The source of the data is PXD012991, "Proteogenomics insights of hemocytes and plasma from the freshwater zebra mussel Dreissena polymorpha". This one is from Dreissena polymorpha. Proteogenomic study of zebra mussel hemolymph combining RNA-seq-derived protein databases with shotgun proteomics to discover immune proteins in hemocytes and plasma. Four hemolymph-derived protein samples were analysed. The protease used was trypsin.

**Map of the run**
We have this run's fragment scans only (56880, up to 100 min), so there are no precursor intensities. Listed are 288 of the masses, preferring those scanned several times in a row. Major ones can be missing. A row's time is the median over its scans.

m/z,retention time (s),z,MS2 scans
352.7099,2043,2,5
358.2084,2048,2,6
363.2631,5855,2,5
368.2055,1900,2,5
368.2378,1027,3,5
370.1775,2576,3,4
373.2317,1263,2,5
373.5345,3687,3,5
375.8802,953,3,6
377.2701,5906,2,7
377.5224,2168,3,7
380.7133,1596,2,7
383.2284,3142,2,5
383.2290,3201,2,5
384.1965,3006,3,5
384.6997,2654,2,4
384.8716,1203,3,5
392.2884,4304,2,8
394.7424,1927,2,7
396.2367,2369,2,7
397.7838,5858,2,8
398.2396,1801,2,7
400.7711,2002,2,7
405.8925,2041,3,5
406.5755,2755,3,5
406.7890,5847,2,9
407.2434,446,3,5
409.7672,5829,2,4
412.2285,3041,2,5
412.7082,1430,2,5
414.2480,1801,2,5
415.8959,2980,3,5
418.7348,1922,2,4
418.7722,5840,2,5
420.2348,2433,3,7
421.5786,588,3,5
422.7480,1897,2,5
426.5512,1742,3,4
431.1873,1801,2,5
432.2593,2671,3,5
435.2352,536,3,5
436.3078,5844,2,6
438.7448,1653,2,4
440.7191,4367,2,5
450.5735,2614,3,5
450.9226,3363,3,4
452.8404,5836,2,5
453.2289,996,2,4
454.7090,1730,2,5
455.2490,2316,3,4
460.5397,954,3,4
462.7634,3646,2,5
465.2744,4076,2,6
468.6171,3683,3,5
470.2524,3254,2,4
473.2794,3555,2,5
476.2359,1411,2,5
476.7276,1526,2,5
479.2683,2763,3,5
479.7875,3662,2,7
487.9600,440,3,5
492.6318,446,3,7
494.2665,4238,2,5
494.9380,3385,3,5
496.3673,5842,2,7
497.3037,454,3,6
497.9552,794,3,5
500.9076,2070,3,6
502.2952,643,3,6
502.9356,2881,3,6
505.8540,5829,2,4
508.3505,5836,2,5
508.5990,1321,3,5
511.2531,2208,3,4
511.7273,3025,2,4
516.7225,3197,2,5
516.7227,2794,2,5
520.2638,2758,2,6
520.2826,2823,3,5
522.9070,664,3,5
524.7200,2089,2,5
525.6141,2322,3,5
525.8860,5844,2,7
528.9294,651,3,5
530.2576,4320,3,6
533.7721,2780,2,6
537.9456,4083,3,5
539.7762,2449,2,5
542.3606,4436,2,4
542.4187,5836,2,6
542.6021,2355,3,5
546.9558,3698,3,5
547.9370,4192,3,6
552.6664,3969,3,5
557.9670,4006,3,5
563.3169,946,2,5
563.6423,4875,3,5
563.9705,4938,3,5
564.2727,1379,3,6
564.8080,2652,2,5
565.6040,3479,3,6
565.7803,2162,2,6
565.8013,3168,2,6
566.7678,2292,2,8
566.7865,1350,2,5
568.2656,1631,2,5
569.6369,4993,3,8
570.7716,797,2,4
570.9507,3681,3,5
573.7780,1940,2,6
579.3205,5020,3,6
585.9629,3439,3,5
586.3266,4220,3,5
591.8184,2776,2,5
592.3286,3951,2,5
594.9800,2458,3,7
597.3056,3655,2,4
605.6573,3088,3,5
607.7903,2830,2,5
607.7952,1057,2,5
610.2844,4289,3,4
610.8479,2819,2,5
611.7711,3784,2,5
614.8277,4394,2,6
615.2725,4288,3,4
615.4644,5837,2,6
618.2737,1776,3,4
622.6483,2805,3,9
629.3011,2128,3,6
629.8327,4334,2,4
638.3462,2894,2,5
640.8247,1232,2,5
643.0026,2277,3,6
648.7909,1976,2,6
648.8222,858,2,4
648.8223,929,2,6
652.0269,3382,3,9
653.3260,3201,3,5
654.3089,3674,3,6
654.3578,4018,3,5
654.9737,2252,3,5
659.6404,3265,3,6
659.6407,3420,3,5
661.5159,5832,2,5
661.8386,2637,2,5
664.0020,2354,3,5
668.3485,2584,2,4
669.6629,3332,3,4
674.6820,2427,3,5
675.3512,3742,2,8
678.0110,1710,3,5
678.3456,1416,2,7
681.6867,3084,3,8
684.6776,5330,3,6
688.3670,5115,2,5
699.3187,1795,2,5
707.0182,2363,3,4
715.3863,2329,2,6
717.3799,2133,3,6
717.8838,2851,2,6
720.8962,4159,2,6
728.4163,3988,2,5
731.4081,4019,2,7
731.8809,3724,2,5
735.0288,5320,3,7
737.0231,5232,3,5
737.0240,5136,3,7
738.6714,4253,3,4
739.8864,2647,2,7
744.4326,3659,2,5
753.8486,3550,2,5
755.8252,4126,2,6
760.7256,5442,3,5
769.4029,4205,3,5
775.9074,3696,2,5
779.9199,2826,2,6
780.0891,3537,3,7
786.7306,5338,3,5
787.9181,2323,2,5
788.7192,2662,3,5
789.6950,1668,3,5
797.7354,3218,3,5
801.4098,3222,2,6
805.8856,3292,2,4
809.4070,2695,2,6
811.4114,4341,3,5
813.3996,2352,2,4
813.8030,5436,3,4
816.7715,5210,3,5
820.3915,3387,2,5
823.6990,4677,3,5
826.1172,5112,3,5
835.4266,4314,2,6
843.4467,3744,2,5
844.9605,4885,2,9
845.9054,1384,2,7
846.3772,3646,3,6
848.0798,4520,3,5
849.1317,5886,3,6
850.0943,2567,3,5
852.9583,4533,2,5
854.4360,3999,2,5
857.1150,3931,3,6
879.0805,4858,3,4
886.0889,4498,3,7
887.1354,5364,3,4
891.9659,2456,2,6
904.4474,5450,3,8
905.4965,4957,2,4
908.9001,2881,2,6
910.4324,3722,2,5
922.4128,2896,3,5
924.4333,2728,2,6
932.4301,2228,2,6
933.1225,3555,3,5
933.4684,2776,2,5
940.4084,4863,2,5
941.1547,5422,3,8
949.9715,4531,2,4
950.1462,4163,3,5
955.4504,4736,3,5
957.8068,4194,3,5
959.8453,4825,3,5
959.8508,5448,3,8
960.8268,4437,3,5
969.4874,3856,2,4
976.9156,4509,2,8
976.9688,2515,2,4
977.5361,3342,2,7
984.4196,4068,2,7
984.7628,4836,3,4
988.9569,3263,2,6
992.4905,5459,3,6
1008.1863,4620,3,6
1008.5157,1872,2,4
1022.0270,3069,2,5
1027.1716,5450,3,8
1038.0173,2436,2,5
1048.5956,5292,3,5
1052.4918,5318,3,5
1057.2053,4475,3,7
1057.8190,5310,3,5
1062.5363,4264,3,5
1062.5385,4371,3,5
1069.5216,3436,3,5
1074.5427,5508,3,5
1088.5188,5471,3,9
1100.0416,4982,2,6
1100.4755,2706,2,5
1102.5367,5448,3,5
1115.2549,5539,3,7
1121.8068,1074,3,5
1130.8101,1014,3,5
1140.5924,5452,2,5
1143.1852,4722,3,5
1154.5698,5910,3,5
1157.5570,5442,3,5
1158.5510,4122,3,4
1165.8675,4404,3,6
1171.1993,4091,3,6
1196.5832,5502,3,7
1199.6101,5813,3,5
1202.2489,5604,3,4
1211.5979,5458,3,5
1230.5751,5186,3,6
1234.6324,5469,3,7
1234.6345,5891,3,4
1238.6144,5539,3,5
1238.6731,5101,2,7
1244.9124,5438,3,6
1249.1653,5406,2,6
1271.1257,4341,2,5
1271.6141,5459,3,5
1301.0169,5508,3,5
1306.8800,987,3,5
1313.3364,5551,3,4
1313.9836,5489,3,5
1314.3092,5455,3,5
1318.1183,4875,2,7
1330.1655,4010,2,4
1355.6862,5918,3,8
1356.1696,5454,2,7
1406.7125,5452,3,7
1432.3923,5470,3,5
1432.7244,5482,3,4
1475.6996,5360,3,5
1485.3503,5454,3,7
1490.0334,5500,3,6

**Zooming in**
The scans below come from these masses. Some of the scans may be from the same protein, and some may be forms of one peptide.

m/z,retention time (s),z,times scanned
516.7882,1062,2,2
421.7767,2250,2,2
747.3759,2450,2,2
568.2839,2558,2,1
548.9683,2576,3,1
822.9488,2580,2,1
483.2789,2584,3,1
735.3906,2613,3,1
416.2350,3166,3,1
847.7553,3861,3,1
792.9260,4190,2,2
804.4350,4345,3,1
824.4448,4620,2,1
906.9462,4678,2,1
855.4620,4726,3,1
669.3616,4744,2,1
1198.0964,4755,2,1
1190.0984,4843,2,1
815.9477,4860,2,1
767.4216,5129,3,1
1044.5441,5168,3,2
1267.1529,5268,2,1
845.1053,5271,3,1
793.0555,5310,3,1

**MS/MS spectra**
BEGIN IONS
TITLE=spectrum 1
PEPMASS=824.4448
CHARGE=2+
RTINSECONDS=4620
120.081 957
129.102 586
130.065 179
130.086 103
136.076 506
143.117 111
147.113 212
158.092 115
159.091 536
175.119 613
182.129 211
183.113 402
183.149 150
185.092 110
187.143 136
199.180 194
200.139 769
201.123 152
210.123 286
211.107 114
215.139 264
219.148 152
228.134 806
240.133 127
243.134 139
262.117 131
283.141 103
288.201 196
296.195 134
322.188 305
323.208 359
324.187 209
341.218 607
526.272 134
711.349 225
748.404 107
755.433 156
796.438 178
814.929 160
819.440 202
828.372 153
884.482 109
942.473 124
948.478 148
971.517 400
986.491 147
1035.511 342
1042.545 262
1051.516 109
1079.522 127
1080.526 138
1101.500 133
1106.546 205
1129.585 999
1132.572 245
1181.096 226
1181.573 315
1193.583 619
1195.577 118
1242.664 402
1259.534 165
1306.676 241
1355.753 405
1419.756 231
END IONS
Putative IDs: {"QVLISASEAAEM(ox)ILR isolated at M+1": "confident, 99%"}
Ions assigned: y1 (175.12), y2 (288.20), y6 (748.40), y7 (819.44), y8 (948.48), y9 (1035.51), y10 (1106.55), y11 (1193.58), y12 (1306.68), y13 (1419.76), b2 (228.13), b3 (341.22), y1-NH3 (158.09), y8-CH4SO (884.48), y9-CH4SO (971.52), y10-CH4SO (1042.55), y11-CH4SO (1129.59), y12-CH4SO (1242.66), y13-CH4SO (1355.75), b2-H2O (210.12), b2-NH3 (211.11), b3-H2O (323.21), b3-NH3 (324.19), a2 (200.14), parent-H2O^2+ (814.93)

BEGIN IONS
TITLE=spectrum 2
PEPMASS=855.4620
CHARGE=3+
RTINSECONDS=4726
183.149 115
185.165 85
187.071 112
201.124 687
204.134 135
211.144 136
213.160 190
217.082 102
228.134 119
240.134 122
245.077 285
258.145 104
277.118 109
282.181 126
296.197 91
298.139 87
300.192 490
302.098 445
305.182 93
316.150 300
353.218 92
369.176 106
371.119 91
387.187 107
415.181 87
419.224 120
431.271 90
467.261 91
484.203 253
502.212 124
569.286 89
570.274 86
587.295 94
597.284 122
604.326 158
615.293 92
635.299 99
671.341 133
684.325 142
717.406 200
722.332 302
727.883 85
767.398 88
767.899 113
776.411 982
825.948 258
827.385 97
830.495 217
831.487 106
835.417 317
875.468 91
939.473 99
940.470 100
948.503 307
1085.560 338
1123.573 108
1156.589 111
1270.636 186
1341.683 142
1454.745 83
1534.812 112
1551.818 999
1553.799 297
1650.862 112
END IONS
Putative IDs: {"SLDEGLSIVVPLANAHLISSENTGK": "probable, 90%"}
Ions assigned: y2 (204.13), y3 (305.18), y4 (419.22), y6 (635.30), y7 (722.33), y8 (835.42), y9 (948.50), y10 (1085.56), y11 (1156.59), y12 (1270.64), y13 (1341.68), y13^2+ (671.34), y14 (1454.75), y14^2+ (727.88), y15 (1551.82), y15^2+ (776.41), y16 (1650.86), y16^2+ (825.95), y17^2+ (875.47), b2 (201.12), b3 (316.15), b5 (502.21), b6 (615.29), y15-H2O^2+ (767.40), y15-NH3^2+ (767.90), b3-H2O (298.14), b5-H2O (484.20), b6-H2O (597.28), b7-H2O (684.33), int. PL-CO (183.15), int. IV-CO (185.17), int. EG (187.07), int. PL (211.14), int. IV (213.16), int. SE (217.08), int. GLS-H2O (240.13), int. DE (245.08), int. GLS (258.15), int. PLA (282.18), int. VVP (296.20), int. SIV (300.19), int. DEG (302.10), int. EGLS (387.19), int. LDEG (415.18), int. PLANA (467.26)

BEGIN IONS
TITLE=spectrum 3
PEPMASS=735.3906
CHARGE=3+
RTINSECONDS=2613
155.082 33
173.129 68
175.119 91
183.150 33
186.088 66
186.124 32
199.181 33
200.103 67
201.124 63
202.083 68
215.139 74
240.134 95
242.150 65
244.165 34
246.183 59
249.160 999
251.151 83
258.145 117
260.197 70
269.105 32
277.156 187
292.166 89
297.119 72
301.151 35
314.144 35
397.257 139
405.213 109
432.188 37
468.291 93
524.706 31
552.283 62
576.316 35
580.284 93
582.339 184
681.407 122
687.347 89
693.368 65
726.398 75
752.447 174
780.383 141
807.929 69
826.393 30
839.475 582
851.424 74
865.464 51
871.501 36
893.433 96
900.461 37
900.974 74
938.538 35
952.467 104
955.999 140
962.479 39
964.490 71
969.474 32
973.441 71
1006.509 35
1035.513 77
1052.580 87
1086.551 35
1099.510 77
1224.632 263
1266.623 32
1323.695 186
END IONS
Putative IDs: {"YIQANYKVGDNVSAVNAHLK": "confident, 99%"}
Ions assigned: y2 (260.20), y3 (397.26), y4 (468.29), y5 (582.34), y6 (681.41), y7 (752.45), y8 (839.48), y9 (938.54), y10 (1052.58), y12 (1224.63), y13 (1323.70), y14^2+ (726.40), y15^2+ (807.93), y17^2+ (900.46), y18^2+ (964.49), b2 (277.16), b3 (405.21), b11 (1266.62), y18-NH3^2+ (956.00), a2 (249.16), int. AN (186.09), int. QA (200.10), int. VSA-H2O (240.13), int. IQ (242.15), int. HL (251.15), int. VSA (258.15), int. YK (292.17), int. NVS (301.15), int. QAN (314.14)

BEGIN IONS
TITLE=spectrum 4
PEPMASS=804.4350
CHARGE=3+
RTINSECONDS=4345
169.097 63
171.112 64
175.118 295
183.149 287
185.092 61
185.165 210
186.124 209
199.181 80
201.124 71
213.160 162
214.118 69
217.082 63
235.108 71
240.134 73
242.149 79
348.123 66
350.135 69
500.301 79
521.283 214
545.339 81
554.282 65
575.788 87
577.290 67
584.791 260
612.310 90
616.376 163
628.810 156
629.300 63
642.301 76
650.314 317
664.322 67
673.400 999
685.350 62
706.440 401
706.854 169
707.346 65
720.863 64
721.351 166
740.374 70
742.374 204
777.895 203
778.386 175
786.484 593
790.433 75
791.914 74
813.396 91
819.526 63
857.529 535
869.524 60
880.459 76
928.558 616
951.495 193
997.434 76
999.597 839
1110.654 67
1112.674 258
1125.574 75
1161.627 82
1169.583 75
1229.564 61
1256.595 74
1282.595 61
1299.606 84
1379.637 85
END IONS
Putative IDs: {"KPASHPK(carb)YSEMIAAALGALKER": "likely, 75%", "another sequence or form": "unlikely, 25%"}
Ions assigned: y1 (175.12), y4 (545.34), y5 (616.38), y6 (673.40), y7 (786.48), y8 (857.53), y9 (928.56), y10 (999.60), y10^2+ (500.30), y11 (1112.67), b5 (521.28), b10^2+ (584.79), b11 (1299.61), b11^2+ (650.31), b12^2+ (706.85), b13^2+ (742.37), b14^2+ (777.90), b15^2+ (813.40), b10-H2O^2+ (575.79), b11-NH3 (1282.60), int. PA (169.10), int. LG (171.11), int. AAA (214.12), int. SE (217.08), int. ALG (242.15), int. SEM (348.12)

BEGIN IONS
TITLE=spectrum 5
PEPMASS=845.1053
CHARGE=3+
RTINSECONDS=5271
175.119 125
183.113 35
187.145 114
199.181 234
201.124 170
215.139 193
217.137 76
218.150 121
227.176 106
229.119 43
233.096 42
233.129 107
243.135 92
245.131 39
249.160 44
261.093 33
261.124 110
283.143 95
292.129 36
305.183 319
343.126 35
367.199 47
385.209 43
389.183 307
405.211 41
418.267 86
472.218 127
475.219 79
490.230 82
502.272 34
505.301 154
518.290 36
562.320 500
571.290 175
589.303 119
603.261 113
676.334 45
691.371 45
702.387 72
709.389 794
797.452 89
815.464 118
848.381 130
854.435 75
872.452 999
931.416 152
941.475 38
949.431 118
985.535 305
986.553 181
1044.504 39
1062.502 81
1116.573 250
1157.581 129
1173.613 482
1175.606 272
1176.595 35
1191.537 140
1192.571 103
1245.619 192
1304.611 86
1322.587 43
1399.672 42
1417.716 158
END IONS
Putative IDs: {"LLPYQTVSGDTLEMLYFGSLSAK": "confident, 99%"}
Ions assigned: y2 (218.15), y3 (305.18), y4 (418.27), y5 (505.30), y6 (562.32), y7 (709.39), y8 (872.45), y9 (985.54), y10 (1116.57), y11 (1245.62), b2 (227.18), b7 (815.46), b11 (1175.61), b13 (1417.72), y2-NH3 (201.12), y7-H2O (691.37), y8-H2O (854.44), b7-H2O (797.45), b11-H2O (1157.58), a2 (199.18), int. TL-CO (187.15), int. TL (215.14), int. ML-CO (217.14), int. PY-CO (233.13), int. LE (243.14), int. ML (245.13), int. PY (261.12), int. YQ (292.13), int. PYQ (389.18), int. FGSL (405.21), int. PYQT (490.23), int. PYQTV (589.30), int. PYQTVS (676.33)

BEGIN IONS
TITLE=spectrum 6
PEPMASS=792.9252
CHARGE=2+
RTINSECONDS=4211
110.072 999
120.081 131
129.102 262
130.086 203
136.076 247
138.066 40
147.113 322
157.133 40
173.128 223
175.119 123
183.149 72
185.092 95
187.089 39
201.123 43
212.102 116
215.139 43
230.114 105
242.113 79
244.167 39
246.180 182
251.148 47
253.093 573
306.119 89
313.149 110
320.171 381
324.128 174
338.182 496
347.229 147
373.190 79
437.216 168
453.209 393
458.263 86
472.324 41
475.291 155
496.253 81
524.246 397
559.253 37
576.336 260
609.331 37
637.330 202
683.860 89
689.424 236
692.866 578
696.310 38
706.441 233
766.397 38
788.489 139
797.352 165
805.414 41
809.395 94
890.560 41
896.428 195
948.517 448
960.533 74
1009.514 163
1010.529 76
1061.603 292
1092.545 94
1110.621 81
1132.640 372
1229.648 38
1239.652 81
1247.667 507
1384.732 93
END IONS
Putative IDs: {"SLHDALC(cam)VLTQTVK": "confident, 99%"}
Ions assigned: y1 (147.11), y2 (246.18), y3 (347.23), y4 (475.29), y5 (576.34), y6 (689.42), y7 (788.49), y8 (948.52), y9 (1061.60), y10 (1132.64), y11 (1247.67), y12 (1384.73), y12^2+ (692.87), b2 (201.12), b3 (338.18), b4 (453.21), b5 (524.25), b6 (637.33), b8 (896.43), b9 (1009.51), y1-H2O (129.10), y1-NH3 (130.09), y4-NH3 (458.26), y11-H2O (1229.65), y12-H2O^2+ (683.86), b3-H2O (320.17), b9-H2O^2+ (496.25), b10-H2O (1092.55), a2 (173.13), a6 (609.33), int. TQ-H2O (212.10), int. LT (215.14), int. TQ (230.11), int. LH (251.15), int. HD (253.09), int. HDA (324.13), int. LC(cam)V (373.19), int. LHDA (437.22), H immonium (110.07)

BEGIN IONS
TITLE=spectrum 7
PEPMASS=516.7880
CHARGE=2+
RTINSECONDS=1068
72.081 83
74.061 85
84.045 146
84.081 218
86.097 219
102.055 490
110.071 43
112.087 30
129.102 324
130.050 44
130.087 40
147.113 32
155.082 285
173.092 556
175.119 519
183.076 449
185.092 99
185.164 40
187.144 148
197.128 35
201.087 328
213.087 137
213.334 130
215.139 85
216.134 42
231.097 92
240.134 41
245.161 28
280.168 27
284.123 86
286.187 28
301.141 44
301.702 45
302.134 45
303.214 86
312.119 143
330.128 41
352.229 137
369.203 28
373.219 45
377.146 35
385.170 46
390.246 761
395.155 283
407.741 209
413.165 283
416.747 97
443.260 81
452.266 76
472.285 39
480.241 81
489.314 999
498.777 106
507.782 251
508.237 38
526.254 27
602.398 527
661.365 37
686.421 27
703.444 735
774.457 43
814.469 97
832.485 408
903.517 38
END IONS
Putative IDs: {"EAETLVSKR": "confident, 99%"}
Ions assigned: y1 (175.12), y2 (303.21), y3 (390.25), y4 (489.31), y4^2+ (245.16), y5 (602.40), y5^2+ (301.70), y6 (703.44), y6^2+ (352.23), y7 (832.49), y7^2+ (416.75), y8 (903.52), y8^2+ (452.27), b2 (201.09), b3 (330.13), y2-NH3 (286.19), y3-NH3 (373.22), y4-NH3 (472.29), y6-NH3 (686.42), y7-H2O (814.47), y7-H2O^2+ (407.74), y8-H2O^2+ (443.26), b2-H2O (183.08), b3-H2O (312.12), b4-H2O (413.17), b5-H2O (526.25), a1 (102.06), a2 (173.09), a3 (302.13), parent-H2O^2+ (507.78), int. TL-CO (187.14), int. TL-H2O (197.13), int. ET-H2O (213.09), int. TL (215.14), int. SK (216.13), int. ET (231.10), V immonium (72.08), T immonium (74.06), E-H2O immonium (84.05), K-NH3 immonium (84.08), L/I immonium (86.10), R-NH3 immonium (112.09)

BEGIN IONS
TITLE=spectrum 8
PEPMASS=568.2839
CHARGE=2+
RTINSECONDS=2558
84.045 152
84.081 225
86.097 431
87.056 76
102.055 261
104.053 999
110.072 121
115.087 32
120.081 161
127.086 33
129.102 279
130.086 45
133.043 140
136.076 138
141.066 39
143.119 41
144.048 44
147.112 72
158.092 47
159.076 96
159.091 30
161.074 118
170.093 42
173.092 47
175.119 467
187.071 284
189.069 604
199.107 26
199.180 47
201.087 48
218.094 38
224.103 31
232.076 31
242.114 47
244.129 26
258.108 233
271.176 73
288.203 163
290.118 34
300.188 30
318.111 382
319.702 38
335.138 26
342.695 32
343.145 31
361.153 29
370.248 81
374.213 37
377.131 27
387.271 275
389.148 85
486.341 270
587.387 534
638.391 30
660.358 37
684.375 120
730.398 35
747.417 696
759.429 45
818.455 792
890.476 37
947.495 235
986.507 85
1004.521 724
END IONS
Putative IDs: {"MGEAC(cam)TVVLR": "confident, 99%"}
Ions assigned: y1 (175.12), y2 (288.20), y3 (387.27), y4 (486.34), y5 (587.39), y6 (747.42), y6^2+ (374.21), y7 (818.46), y8 (947.50), y9 (1004.52), b2 (189.07), b3 (318.11), b4 (389.15), y1-NH3 (158.09), y2-NH3 (271.18), y3-NH3 (370.25), y6-NH3 (730.40), y9-H2O (986.51), a2 (161.07), a3 (290.12), a4 (361.15), int. GE-CO (159.08), int. EA-CO (173.09), int. GE (187.07), int. EA (201.09), int. AC(cam) (232.08), int. GEA (258.11), E-H2O immonium (84.05), L/I immonium (86.10), E immonium (102.06), M immonium (104.05), C(cam) immonium (133.04)

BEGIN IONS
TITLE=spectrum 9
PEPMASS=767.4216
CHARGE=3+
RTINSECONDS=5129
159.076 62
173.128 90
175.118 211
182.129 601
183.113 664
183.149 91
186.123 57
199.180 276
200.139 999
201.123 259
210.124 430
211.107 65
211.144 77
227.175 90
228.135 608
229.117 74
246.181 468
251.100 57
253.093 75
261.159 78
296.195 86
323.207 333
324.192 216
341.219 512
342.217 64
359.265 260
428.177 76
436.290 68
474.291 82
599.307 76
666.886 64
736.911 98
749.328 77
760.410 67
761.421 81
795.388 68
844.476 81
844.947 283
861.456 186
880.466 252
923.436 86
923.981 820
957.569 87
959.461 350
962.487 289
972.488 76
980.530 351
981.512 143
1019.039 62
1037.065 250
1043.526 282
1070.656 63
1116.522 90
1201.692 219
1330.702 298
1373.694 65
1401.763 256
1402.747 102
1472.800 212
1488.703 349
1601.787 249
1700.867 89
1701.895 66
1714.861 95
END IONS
Putative IDs: {"QVLISASEAAEMILRVDDIVK": "confident, 99%"}
Ions assigned: y2 (246.18), y3 (359.27), y4 (474.29), y8 (957.57), y9 (1070.66), y10 (1201.69), y12 (1401.76), y13 (1472.80), y13^2+ (736.91), y15^2+ (844.95), y16^2+ (880.47), y17^2+ (923.98), y18^2+ (980.53), y19^2+ (1037.07), b2 (228.14), b3 (341.22), b2-H2O (210.12), b2-NH3 (211.11), b3-H2O (323.21), b3-NH3 (324.19), b4-H2O (436.29), b18-H2O^2+ (962.49), b19-H2O^2+ (1019.04), a2 (200.14), parent-H2O^3+ (761.42), int. SA (159.08), int. IS-CO (173.13), int. IS-H2O (183.11), int. LI-CO (199.18), int. IS (201.12), int. LI (227.18), int. DI (229.12)

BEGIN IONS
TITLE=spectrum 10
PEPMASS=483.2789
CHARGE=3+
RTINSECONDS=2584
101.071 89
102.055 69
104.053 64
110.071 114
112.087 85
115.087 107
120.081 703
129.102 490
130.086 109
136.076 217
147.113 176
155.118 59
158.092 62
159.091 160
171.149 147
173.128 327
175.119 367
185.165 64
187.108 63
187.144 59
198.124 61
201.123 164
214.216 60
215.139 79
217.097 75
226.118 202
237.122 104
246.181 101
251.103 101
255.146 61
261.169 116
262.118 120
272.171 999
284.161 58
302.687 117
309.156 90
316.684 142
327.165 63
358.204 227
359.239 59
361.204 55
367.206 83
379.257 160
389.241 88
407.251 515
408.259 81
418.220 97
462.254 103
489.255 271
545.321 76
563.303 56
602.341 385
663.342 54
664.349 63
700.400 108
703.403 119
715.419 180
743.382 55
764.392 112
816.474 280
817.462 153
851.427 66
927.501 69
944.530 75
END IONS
Putative IDs: {"RIHPQTIIAGWR": "confident, 99%"}
Ions assigned: y1 (175.12), y2 (361.20), y3 (418.22), y4 (489.26), y5 (602.34), y6 (715.42), y7 (816.47), y8 (944.53), b3 (407.25), b5^2+ (316.68), b6^2+ (367.21), y1-NH3 (158.09), y8-NH3 (927.50), b3-H2O (389.24), b6-H2O^2+ (358.20), a3 (379.26), int. PQT-H2O (309.16), int. PQT (327.17), Q immonium (101.07), H immonium (110.07), R-NH3 immonium (112.09), W immonium (159.09)

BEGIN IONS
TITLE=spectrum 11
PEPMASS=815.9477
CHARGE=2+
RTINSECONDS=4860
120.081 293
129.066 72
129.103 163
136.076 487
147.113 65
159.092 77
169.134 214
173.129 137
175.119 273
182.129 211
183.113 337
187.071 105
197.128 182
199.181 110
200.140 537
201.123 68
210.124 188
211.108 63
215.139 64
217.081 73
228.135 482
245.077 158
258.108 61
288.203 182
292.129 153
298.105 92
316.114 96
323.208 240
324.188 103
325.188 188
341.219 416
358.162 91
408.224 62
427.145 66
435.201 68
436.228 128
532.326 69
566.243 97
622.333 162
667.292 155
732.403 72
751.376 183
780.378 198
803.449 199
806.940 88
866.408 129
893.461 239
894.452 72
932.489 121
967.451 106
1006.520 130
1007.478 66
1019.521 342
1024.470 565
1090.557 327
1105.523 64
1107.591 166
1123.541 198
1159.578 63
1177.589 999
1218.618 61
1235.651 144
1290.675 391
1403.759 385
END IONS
Relative to scan 9, this peptide measures about 669.36 Da lighter. The peaks in common include that scan's b2 and b3. Moved by the same mass: scan 9's y8 to 288.20 (y2 here), y10 to 532.33 (y4 here), y12 to 732.40 (y6 here), y13 to 803.45 (y7 here).
Putative IDs: {"QVLISASEAAEMILR": "confident, 99%"}
Ions assigned: y1 (175.12), y2 (288.20), y4 (532.33), y6 (732.40), y7 (803.45), y8 (932.49), y9 (1019.52), y10 (1090.56), y11 (1177.59), y12 (1290.68), y13 (1403.76), b2 (228.14), b3 (341.22), y11-H2O (1159.58), b2-H2O (210.12), b2-NH3 (211.11), b3-H2O (323.21), b3-NH3 (324.19), a2 (200.14), parent-H2O^2+ (806.94), int. IS-CO (173.13), int. IS-H2O (183.11), int. IS (201.12), int. SE (217.08)
Likely co-fragmented peptide: EADELFAAGEYQVGTDESVFNR, 3+, precursor 816.37. Ions: b3 (316.11), y3 (436.23), y5 (622.33), y6 (751.38), y7 (866.41), y8 (967.45), y9 (1024.47), y10 (1123.54)

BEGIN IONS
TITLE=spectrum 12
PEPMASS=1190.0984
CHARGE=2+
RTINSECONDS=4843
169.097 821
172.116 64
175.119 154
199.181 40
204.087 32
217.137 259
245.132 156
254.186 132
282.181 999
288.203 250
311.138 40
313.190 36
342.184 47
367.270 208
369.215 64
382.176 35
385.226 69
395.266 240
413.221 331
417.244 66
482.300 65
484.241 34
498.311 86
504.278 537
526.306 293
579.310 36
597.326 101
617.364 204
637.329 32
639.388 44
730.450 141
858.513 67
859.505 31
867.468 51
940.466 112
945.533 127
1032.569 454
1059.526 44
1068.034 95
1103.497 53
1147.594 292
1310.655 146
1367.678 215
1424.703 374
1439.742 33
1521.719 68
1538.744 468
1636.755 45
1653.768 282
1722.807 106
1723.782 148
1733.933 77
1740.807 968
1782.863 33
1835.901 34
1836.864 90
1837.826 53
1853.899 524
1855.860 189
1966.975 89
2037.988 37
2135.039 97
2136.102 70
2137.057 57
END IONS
Putative IDs: {"MIPAIISDNGGYDSSQLISELR": "confident, 99%"}
Ions assigned: y1 (175.12), y2 (288.20), y3 (417.24), y4 (504.28), y5 (617.36), y6 (730.45), y7 (858.51), y8 (945.53), y9 (1032.57), y10 (1147.59), y11 (1310.66), y12 (1367.68), y13 (1424.70), y14 (1538.74), y15 (1653.77), y16 (1740.81), y17 (1853.90), y18 (1966.98), y19 (2037.99), y20 (2135.04), y20^2+ (1068.03), b2 (245.13), b3 (342.18), b4 (413.22), b5 (526.31), b6 (639.39), y15-NH3 (1636.76), y16-H2O (1722.81), y16-NH3 (1723.78), y17-NH3 (1836.86), y20-NH3^2+ (1059.53), a2 (217.14), a4 (385.23), a5 (498.31), int. PA (169.10), int. IPA (282.18), int. IPAI (395.27), int. PAIIS (482.30), int. PAIISD (597.33)

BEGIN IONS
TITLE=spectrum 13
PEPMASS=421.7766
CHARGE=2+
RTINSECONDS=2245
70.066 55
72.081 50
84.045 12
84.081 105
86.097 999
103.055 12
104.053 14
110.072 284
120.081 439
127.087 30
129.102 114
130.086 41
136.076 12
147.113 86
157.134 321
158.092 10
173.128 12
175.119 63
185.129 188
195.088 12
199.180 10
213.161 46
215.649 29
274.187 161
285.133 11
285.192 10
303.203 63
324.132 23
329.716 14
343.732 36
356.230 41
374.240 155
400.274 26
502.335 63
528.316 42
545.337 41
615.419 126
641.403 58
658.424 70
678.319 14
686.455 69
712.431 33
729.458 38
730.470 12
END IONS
Putative IDs: {"LALK(carb)AGVK": "probable, 90%"}
Ions assigned: y1 (147.11), y3 (303.20), y4 (374.24), y5 (545.34), y6 (658.42), y6^2+ (329.72), y7 (729.46), b2 (185.13), y1-H2O (129.10), y1-NH3 (130.09), y3-H2O (285.19), y4-H2O (356.23), y5-NH3 (528.32), y6-NH3 (641.40), y7-NH3 (712.43), a2 (157.13), V immonium (72.08), K-NH3 immonium (84.08), L/I immonium (86.10)

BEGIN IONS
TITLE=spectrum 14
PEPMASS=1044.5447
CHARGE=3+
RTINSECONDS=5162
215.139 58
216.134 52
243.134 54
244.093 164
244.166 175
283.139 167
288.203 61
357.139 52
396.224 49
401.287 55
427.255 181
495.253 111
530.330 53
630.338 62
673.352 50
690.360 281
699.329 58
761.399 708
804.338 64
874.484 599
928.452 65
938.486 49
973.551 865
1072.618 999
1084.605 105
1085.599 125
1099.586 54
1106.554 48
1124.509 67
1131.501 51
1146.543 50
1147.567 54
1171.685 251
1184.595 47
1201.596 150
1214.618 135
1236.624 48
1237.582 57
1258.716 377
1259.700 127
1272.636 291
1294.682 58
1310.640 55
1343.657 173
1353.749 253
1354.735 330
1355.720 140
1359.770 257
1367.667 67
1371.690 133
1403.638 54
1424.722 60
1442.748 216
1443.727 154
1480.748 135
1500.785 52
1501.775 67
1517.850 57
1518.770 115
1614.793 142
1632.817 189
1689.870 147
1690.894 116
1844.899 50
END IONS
Putative IDs: {"VLVDISKTQDDEVGDGTTSVVVLAC(cam)ELLR": "confident, 99%"}
Ions assigned: y2 (288.20), y3 (401.29), y4 (530.33), y5 (690.36), y6 (761.40), y7 (874.48), y8 (973.55), y9 (1072.62), y10 (1171.69), y11 (1258.72), y12 (1359.77), y14 (1517.85), y16 (1689.87), b4 (427.26), b10 (1099.59), b11 (1214.62), b12 (1343.66), b13 (1442.75), b15 (1614.79), b13-H2O (1424.72), b18-H2O^2+ (928.45), int. EL-CO (215.14), int. SK (216.13), int. EL (243.13), int. QD (244.09)

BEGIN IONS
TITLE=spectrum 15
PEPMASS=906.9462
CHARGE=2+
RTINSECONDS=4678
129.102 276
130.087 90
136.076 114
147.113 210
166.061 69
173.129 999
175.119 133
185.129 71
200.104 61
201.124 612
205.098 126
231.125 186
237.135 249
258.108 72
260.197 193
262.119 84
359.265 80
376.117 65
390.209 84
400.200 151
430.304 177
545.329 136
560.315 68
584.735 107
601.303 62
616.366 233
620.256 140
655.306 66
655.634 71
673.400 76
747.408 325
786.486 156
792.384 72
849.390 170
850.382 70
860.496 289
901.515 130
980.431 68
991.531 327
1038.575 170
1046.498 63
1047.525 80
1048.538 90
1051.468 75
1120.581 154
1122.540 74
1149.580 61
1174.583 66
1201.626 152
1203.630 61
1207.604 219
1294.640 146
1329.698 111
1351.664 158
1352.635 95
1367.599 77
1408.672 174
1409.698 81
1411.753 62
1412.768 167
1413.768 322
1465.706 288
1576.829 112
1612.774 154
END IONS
Putative IDs: {"TVFGGGSSEMLMADAVLK": "confident, 99%"}
Ions assigned: y1 (147.11), y2 (260.20), y3 (359.27), y4 (430.30), y5 (545.33), y6 (616.37), y7 (747.41), y8 (860.50), y9 (991.53), y10 (1120.58), y11 (1207.60), y12 (1294.64), y13 (1351.66), y14 (1408.67), y15 (1465.71), y16 (1612.77), b2 (201.12), y1-H2O (129.10), y1-NH3 (130.09), a2 (173.13), int. FG (205.10), int. ADA (258.11), int. FGG (262.12)

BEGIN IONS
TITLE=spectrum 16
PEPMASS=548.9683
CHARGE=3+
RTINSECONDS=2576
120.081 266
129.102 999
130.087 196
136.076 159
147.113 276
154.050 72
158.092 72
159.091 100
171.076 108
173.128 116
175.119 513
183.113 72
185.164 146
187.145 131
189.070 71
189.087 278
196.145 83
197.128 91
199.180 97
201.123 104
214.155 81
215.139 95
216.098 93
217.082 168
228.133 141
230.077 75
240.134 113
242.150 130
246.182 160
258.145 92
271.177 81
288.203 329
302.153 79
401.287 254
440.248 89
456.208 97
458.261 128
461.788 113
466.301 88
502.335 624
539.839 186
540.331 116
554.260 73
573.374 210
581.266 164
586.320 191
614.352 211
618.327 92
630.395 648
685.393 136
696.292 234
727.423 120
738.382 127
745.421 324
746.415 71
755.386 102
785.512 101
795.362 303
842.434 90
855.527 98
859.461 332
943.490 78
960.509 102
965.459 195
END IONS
Putative IDs: {"SEKIQVTNDGATILR": "confident, 99%"}
Ions assigned: y1 (175.12), y2 (288.20), y3 (401.29), y4 (502.34), y5 (573.37), y6 (630.40), y7 (745.42), y8 (859.46), y9 (960.51), b2 (217.08), b4 (458.26), b5 (586.32), b6 (685.39), y1-NH3 (158.09), y2-NH3 (271.18), y8-NH3 (842.43), y9-NH3 (943.49), b4-H2O (440.25), a2 (189.09), int. VT-CO (173.13), int. VT-H2O (183.11), int. TI-CO (187.15), int. TI-H2O (197.13), int. VT (201.12), int. IQ-CO (214.16), int. TI (215.14), int. TN (216.10), int. QV (228.13), int. ND (230.08), int. EK-H2O (240.13), int. IQ (242.15), int. EK (258.15)

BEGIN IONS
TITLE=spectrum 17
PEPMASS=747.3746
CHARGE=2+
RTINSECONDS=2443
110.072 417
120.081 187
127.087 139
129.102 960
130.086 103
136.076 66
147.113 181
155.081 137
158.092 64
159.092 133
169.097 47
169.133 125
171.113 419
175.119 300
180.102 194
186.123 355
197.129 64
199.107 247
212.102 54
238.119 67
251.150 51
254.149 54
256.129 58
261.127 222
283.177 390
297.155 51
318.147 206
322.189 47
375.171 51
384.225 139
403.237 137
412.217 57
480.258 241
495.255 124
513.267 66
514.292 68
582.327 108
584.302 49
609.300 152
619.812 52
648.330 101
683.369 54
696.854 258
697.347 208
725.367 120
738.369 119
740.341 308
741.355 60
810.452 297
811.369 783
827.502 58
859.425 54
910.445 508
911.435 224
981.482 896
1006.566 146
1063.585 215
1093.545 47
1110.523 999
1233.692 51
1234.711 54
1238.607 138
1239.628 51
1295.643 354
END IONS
Putative IDs: {"TPGKEAVAMESFAR": "confident, 99%"}
Ions assigned: y1 (175.12), y4 (480.26), y5 (609.30), y6 (740.34), y7 (811.37), y8 (910.45), y9 (981.48), y10 (1110.52), y11 (1238.61), y11^2+ (619.81), y12 (1295.64), y12^2+ (648.33), y13^2+ (696.85), b2 (199.11), b3 (256.13), b4 (384.23), b5 (513.27), b6 (584.30), b7 (683.37), y1-NH3 (158.09), b3-H2O (238.12), b5-H2O (495.26), a2 (171.11), parent-H2O^2+ (738.37), int. PG-CO (127.09), int. PG (155.08), int. GK (186.12), int. PGK (283.18), int. PGKE (412.22), int. PGKEAV (582.33), F immonium (120.08)

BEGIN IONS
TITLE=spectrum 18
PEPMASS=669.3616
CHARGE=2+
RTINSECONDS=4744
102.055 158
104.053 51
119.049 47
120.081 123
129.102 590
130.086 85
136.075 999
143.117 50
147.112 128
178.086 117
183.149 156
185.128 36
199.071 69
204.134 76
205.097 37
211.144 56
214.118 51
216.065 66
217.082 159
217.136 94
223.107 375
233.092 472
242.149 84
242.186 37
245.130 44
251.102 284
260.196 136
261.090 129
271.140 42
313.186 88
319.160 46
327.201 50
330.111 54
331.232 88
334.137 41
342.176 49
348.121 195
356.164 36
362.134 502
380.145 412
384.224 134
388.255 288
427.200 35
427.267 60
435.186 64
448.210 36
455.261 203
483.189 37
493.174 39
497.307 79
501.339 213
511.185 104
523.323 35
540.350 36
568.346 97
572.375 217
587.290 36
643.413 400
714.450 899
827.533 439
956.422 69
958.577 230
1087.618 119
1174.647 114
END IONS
Putative IDs: {"YSEMIAAALGALK": "confident, 99%"}
Ions assigned: y1 (147.11), y2 (260.20), y3 (331.23), y4 (388.26), y5 (501.34), y6 (572.38), y7 (643.41), y8 (714.45), y9 (827.53), y10 (958.58), y11 (1087.62), y12 (1174.65), b2 (251.10), b3 (380.15), b4 (511.19), y1-H2O (129.10), y1-NH3 (130.09), y2-H2O (242.19), b2-H2O (233.09), b3-H2O (362.13), b4-H2O (493.17), a2 (223.11), a4 (483.19), int. IA (185.13), int. SE-H2O (199.07), int. AAA (214.12), int. SE (217.08), int. MI-CO (217.14), int. ALG (242.15), int. MI (245.13), int. EM (261.09), int. AALG (313.19), int. IAAA (327.20), int. SEM-H2O (330.11), int. SEM (348.12), E immonium (102.06), M immonium (104.05), Y immonium (136.08)

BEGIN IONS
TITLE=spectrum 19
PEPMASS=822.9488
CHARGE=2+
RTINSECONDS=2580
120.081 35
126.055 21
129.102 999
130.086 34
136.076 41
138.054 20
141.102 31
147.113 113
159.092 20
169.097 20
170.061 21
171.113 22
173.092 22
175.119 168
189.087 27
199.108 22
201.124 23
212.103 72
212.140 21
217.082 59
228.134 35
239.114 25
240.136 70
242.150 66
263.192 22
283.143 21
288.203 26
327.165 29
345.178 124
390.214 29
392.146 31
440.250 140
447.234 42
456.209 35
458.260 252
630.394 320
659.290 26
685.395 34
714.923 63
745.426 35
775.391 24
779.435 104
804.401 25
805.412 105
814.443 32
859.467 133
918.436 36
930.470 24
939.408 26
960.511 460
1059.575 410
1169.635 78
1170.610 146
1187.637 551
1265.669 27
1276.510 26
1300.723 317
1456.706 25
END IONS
Same neutral mass as scan 16, in a different charge state and at about the same time. Recurring here: scan 16's b4, b6, y1, y2, y6, y7, y8 and y9.
Putative IDs: {"SEKIQVTNDGATILR": "confident, 99%"}
Ions assigned: y1 (175.12), y2 (288.20), y6 (630.39), y7 (745.43), y8 (859.47), y9 (960.51), y10 (1059.58), y11 (1187.64), y12 (1300.72), y14^2+ (779.44), b2 (217.08), b3 (345.18), b4 (458.26), b6 (685.40), y11-H2O (1169.64), y11-NH3 (1170.61), b3-H2O (327.17), b4-H2O (440.25), a2 (189.09), parent-NH3^2+ (814.44), int. AT (173.09), int. VT (201.12), int. QV (228.13), int. IQ (242.15)

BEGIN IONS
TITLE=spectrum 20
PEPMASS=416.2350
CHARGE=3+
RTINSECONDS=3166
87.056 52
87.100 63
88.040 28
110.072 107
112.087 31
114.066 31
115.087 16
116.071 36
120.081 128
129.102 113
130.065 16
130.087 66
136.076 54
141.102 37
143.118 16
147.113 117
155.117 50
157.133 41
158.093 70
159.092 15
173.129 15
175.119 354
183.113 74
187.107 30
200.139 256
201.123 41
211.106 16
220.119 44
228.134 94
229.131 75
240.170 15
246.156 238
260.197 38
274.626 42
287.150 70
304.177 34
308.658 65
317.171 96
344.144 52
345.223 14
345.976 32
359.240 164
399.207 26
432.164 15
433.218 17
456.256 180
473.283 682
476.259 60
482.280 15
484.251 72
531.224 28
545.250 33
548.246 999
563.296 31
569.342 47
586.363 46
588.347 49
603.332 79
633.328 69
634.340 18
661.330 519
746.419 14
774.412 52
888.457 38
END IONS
Putative IDs: {"FREDLINIAR": "confident, 99%"}
Ions assigned: y1 (175.12), y2 (246.16), y3 (359.24), y4 (473.28), y5 (586.36), b2 (304.18), b3 (433.22), b4 (548.25), b4^2+ (274.63), b5 (661.33), b6 (774.41), b7 (888.46), y1-NH3 (158.09), y2-NH3 (229.13), y4-NH3 (456.26), y5-NH3 (569.34), b2-NH3 (287.15), b4-NH3 (531.22), a6 (746.42), int. IN-CO (200.14), int. IN (228.13), N immonium (87.06), D immonium (88.04), R-NH3 immonium (112.09), F immonium (120.08)

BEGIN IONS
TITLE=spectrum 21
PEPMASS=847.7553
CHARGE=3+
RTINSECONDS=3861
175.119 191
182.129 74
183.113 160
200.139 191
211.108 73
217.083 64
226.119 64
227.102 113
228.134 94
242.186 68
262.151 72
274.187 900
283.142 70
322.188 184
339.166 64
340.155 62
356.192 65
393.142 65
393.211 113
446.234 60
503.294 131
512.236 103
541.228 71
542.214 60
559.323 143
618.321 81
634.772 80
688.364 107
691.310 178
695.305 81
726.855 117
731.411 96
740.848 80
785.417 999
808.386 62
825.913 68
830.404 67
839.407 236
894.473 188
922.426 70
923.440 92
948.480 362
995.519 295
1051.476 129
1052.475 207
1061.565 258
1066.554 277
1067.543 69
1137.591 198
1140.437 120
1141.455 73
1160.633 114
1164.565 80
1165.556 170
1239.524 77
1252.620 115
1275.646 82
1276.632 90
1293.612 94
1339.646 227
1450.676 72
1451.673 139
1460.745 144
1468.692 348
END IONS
Putative IDs: {"IKDNYFYHGQDVLYPEIGDVR": "confident, 99%"}
Ions assigned: y1 (175.12), y2 (274.19), y4 (446.23), y5 (559.32), y6 (688.36), y7 (785.42), y7^2+ (393.21), y8 (948.48), y9 (1061.57), y10 (1160.63), y13 (1460.75), b2 (242.19), b11^2+ (691.31), b12^2+ (740.85), int. DNY (393.14), int. PEIGD (512.24)

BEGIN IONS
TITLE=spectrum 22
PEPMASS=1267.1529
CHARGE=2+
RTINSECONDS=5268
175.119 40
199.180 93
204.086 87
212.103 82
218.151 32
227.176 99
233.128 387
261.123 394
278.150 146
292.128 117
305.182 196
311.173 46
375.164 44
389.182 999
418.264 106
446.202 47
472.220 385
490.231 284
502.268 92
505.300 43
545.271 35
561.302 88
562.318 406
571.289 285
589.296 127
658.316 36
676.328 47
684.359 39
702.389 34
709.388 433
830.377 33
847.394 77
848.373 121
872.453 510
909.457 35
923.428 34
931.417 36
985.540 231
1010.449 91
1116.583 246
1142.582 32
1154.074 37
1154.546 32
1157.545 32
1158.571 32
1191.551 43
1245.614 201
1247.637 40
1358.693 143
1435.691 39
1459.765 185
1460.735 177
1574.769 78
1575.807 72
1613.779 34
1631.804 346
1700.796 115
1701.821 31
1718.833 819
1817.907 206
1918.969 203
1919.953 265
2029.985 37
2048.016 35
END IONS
Same neutral mass as scan 5, in a different charge state and at about the same time. Recurring here: scan 5's y4, y5, y6, y7, y8, y9, y10 and y11.
Putative IDs: {"LLPYQTVSGDTLEMLYFGSLSAK": "confident, 99%"}
Ions assigned: y2 (218.15), y3 (305.18), y4 (418.26), y5 (505.30), y6 (562.32), y7 (709.39), y8 (872.45), y9 (985.54), y10 (1116.58), y11 (1245.61), y12 (1358.69), y13 (1459.77), y14 (1574.77), y15 (1631.80), y16 (1718.83), y17 (1817.91), y17^2+ (909.46), y18 (1918.97), y21^2+ (1154.07), b2 (227.18), y15-H2O (1613.78), y16-NH3 (1701.82), y19-NH3 (2029.99), b11-NH3 (1158.57), a2 (199.18), int. PY-CO (233.13), int. PY (261.12), int. YQ (292.13), int. PYQ (389.18), int. PYQT (490.23), int. LPYQ (502.27), int. PYQTV (589.30), int. PYQTVS (676.33)

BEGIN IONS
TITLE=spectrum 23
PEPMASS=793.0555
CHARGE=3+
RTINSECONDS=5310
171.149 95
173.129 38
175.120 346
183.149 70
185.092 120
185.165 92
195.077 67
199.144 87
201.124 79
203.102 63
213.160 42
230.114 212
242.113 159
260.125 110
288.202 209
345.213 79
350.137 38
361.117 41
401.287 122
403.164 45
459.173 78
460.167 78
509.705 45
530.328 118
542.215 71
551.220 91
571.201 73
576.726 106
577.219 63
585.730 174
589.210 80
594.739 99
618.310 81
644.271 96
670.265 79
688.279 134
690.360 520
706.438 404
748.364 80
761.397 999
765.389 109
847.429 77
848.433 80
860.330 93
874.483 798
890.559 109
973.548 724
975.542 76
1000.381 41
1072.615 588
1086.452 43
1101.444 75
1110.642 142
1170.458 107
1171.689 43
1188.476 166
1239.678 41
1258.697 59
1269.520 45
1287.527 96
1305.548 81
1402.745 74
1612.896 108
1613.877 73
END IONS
Compared with scan 14, this peptide measures about 754.47 Da lighter. Shared peaks include that scan's y3, y4, y5, y6, y7, y8, y9 and y10. Shifted by that mass: scan 14's b13 to 688.28 (b6 here), b15 to 860.33 (b8 here).
Putative IDs: {"TQDDEVGDGTTSVVVLAC(cam)ELLR": "confident, 99%"}
Ions assigned: y1 (175.12), y2 (288.20), y3 (401.29), y4 (530.33), y5 (690.36), y6 (761.40), y7 (874.48), y8 (973.55), y9 (1072.62), y10 (1171.69), b2 (230.11), b4 (460.17), b5 (589.21), b6 (688.28), b8 (860.33), b13 (1305.55), b5-H2O (571.20), b6-H2O (670.27), b10-H2O (1000.38), b11-H2O (1101.44), b12-H2O (1188.48), b13-H2O (1287.53), int. VV-CO (171.15), int. TT-H2O (185.09), int. VL-CO (185.17), int. VV (199.14), int. TT (203.10), int. VL (213.16), int. GTT-H2O (242.11), int. GTT (260.13), int. AC(cam)E (361.12), int. C(cam)EL (403.16), int. DDEV (459.17)

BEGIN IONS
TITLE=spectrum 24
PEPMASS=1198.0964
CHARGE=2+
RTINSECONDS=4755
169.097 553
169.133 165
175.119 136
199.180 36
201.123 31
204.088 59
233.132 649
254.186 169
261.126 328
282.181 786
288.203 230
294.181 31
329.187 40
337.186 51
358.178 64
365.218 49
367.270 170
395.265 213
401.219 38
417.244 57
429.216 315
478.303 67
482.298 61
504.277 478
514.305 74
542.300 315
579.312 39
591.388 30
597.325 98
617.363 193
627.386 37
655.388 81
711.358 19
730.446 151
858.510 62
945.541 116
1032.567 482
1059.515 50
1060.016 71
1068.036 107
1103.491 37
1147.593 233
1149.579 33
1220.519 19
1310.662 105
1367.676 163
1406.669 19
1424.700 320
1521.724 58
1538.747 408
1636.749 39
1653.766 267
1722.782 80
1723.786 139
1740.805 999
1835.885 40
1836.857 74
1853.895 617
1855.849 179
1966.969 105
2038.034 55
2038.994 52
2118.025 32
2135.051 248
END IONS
Relative to scan 12, the neutral mass is about 16.00 Da heavier. Shared peaks include that scan's y13, y14, y15, y16, y17, y18, y20 and y20^2+. Shifted by that mass: that scan's b2 to 261.13, b3 to 358.18, b4 to 429.22, b5 to 542.30, b6 to 655.39.
Putative IDs: {"M(ox)IPAIISDNGGYDSSQLISELR": "confident, 99%"}
Ions assigned: y1 (175.12), y2 (288.20), y3 (417.24), y4 (504.28), y5 (617.36), y6 (730.45), y7 (858.51), y8 (945.54), y9 (1032.57), y10 (1147.59), y11 (1310.66), y12 (1367.68), y13 (1424.70), y14 (1538.75), y15 (1653.77), y16 (1740.81), y17 (1853.90), y18 (1966.97), y19 (2038.03), y20 (2135.05), y20^2+ (1068.04), b2 (261.13), b3 (358.18), b4 (429.22), b5 (542.30), b6 (655.39), y14-NH3 (1521.72), y15-NH3 (1636.75), y16-H2O (1722.78), y16-NH3 (1723.79), y17-H2O (1835.89), y17-NH3 (1836.86), y20-NH3 (2118.03), y20-NH3^2+ (1059.52), b3-CH4SO (294.18), b4-CH4SO (365.22), b5-CH4SO (478.30), b6-CH4SO (591.39), a2 (233.13), a4 (401.22), a5 (514.31), a6 (627.39), int. PA (169.10), int. IS (201.12), int. IPA (282.18), int. IPAI (395.27), int. PAIIS (482.30), int. PAIISD (597.33), y20-NH3^2+ 13C (1060.02)

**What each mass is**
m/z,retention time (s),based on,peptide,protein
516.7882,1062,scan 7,EAETLVSKR,CCT-beta (A0A9D4CLM0)
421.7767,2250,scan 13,LALK(carb)AGVK,H15 domain-containing protein (A0A9D4RUR2)
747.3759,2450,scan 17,TPGKEAVAMESFAR,CCT-beta (A0A9D4CLM0)
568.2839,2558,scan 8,MGEAC(cam)TVVLR,CCT-beta (A0A9D4CLM0)
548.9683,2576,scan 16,SEKIQVTNDGATILR,CCT-beta (A0A9D4CLM0)
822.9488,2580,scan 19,SEKIQVTNDGATILR,CCT-beta (A0A9D4CLM0)
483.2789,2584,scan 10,RIHPQTIIAGWR,CCT-beta (A0A9D4CLM0)
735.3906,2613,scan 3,YIQANYKVGDNVSAVNAHLK,H15 domain-containing protein (A0A9D4RUR2)
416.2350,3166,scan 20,FREDLINIAR,CCT-beta (A0A9D4CLM0)
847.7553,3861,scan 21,IKDNYFYHGQDVLYPEIGDVR,Transmembrane protein 43 (A0A9D4JT86)
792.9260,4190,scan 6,SLHDALC(cam)VLTQTVK,CCT-beta (A0A9D4CLM0)
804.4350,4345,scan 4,KPASHPK(carb)YSEMIAAALGALKER (uncertain),"H15 domain-containing protein (A0A9D4RUR2), if the peptide is right"
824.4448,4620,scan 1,QVLISASEAAEM(ox)ILR isolated at M+1,CCT-beta (A0A9D4CLM0)
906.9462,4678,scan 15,TVFGGGSSEMLMADAVLK,CCT-beta (A0A9D4CLM0)
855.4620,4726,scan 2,SLDEGLSIVVPLANAHLISSENTGK,Transmembrane protein 43 (A0A9D4JT86)
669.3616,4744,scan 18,YSEMIAAALGALK,H15 domain-containing protein (A0A9D4RUR2)
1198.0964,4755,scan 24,M(ox)IPAIISDNGGYDSSQLISELR,CCT-beta (A0A9D4CLM0)
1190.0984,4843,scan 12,MIPAIISDNGGYDSSQLISELR,CCT-beta (A0A9D4CLM0)
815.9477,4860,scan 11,QVLISASEAAEMILR,CCT-beta (A0A9D4CLM0)
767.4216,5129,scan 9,QVLISASEAAEMILRVDDIVK,CCT-beta (A0A9D4CLM0)
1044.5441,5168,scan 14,VLVDISKTQDDEVGDGTTSVVVLAC(cam)ELLR,CCT-beta (A0A9D4CLM0)
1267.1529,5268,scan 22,LLPYQTVSGDTLEMLYFGSLSAK,Transmembrane protein 43 (A0A9D4JT86)
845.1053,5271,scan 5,LLPYQTVSGDTLEMLYFGSLSAK,Transmembrane protein 43 (A0A9D4JT86)
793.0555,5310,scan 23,TQDDEVGDGTTSVVVLAC(cam)ELLR,CCT-beta (A0A9D4CLM0)

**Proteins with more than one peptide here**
- Scans 1, 6, 7, 8, 9, 10, 11, 12, 14, 15, 16, 17, 19, 20, 23 and 24: 13 peptides of CCT-beta (DPMN_052626, A0A9D4CLM0). These scans cover residues 56-70, 81-129, 153-162, 292-301, 314-327, 331-348, 353-366, 370-391 and 427-447 of its 460 residues.
- Scans 2, 5, 21 and 22: 3 peptides of Transmembrane protein 43 (DPMN_121041, A0A9D4JT86). These scans cover residues 54-78, 212-232 and 264-286 of its 394 residues.
- Scans 3, 13 and 18: 3 peptides of H15 domain-containing protein (DPMN_003384, A0A9D4RUR2). These scans cover residues 33-45 and 58-85 of its 199 residues. Scan 4 may belong here too.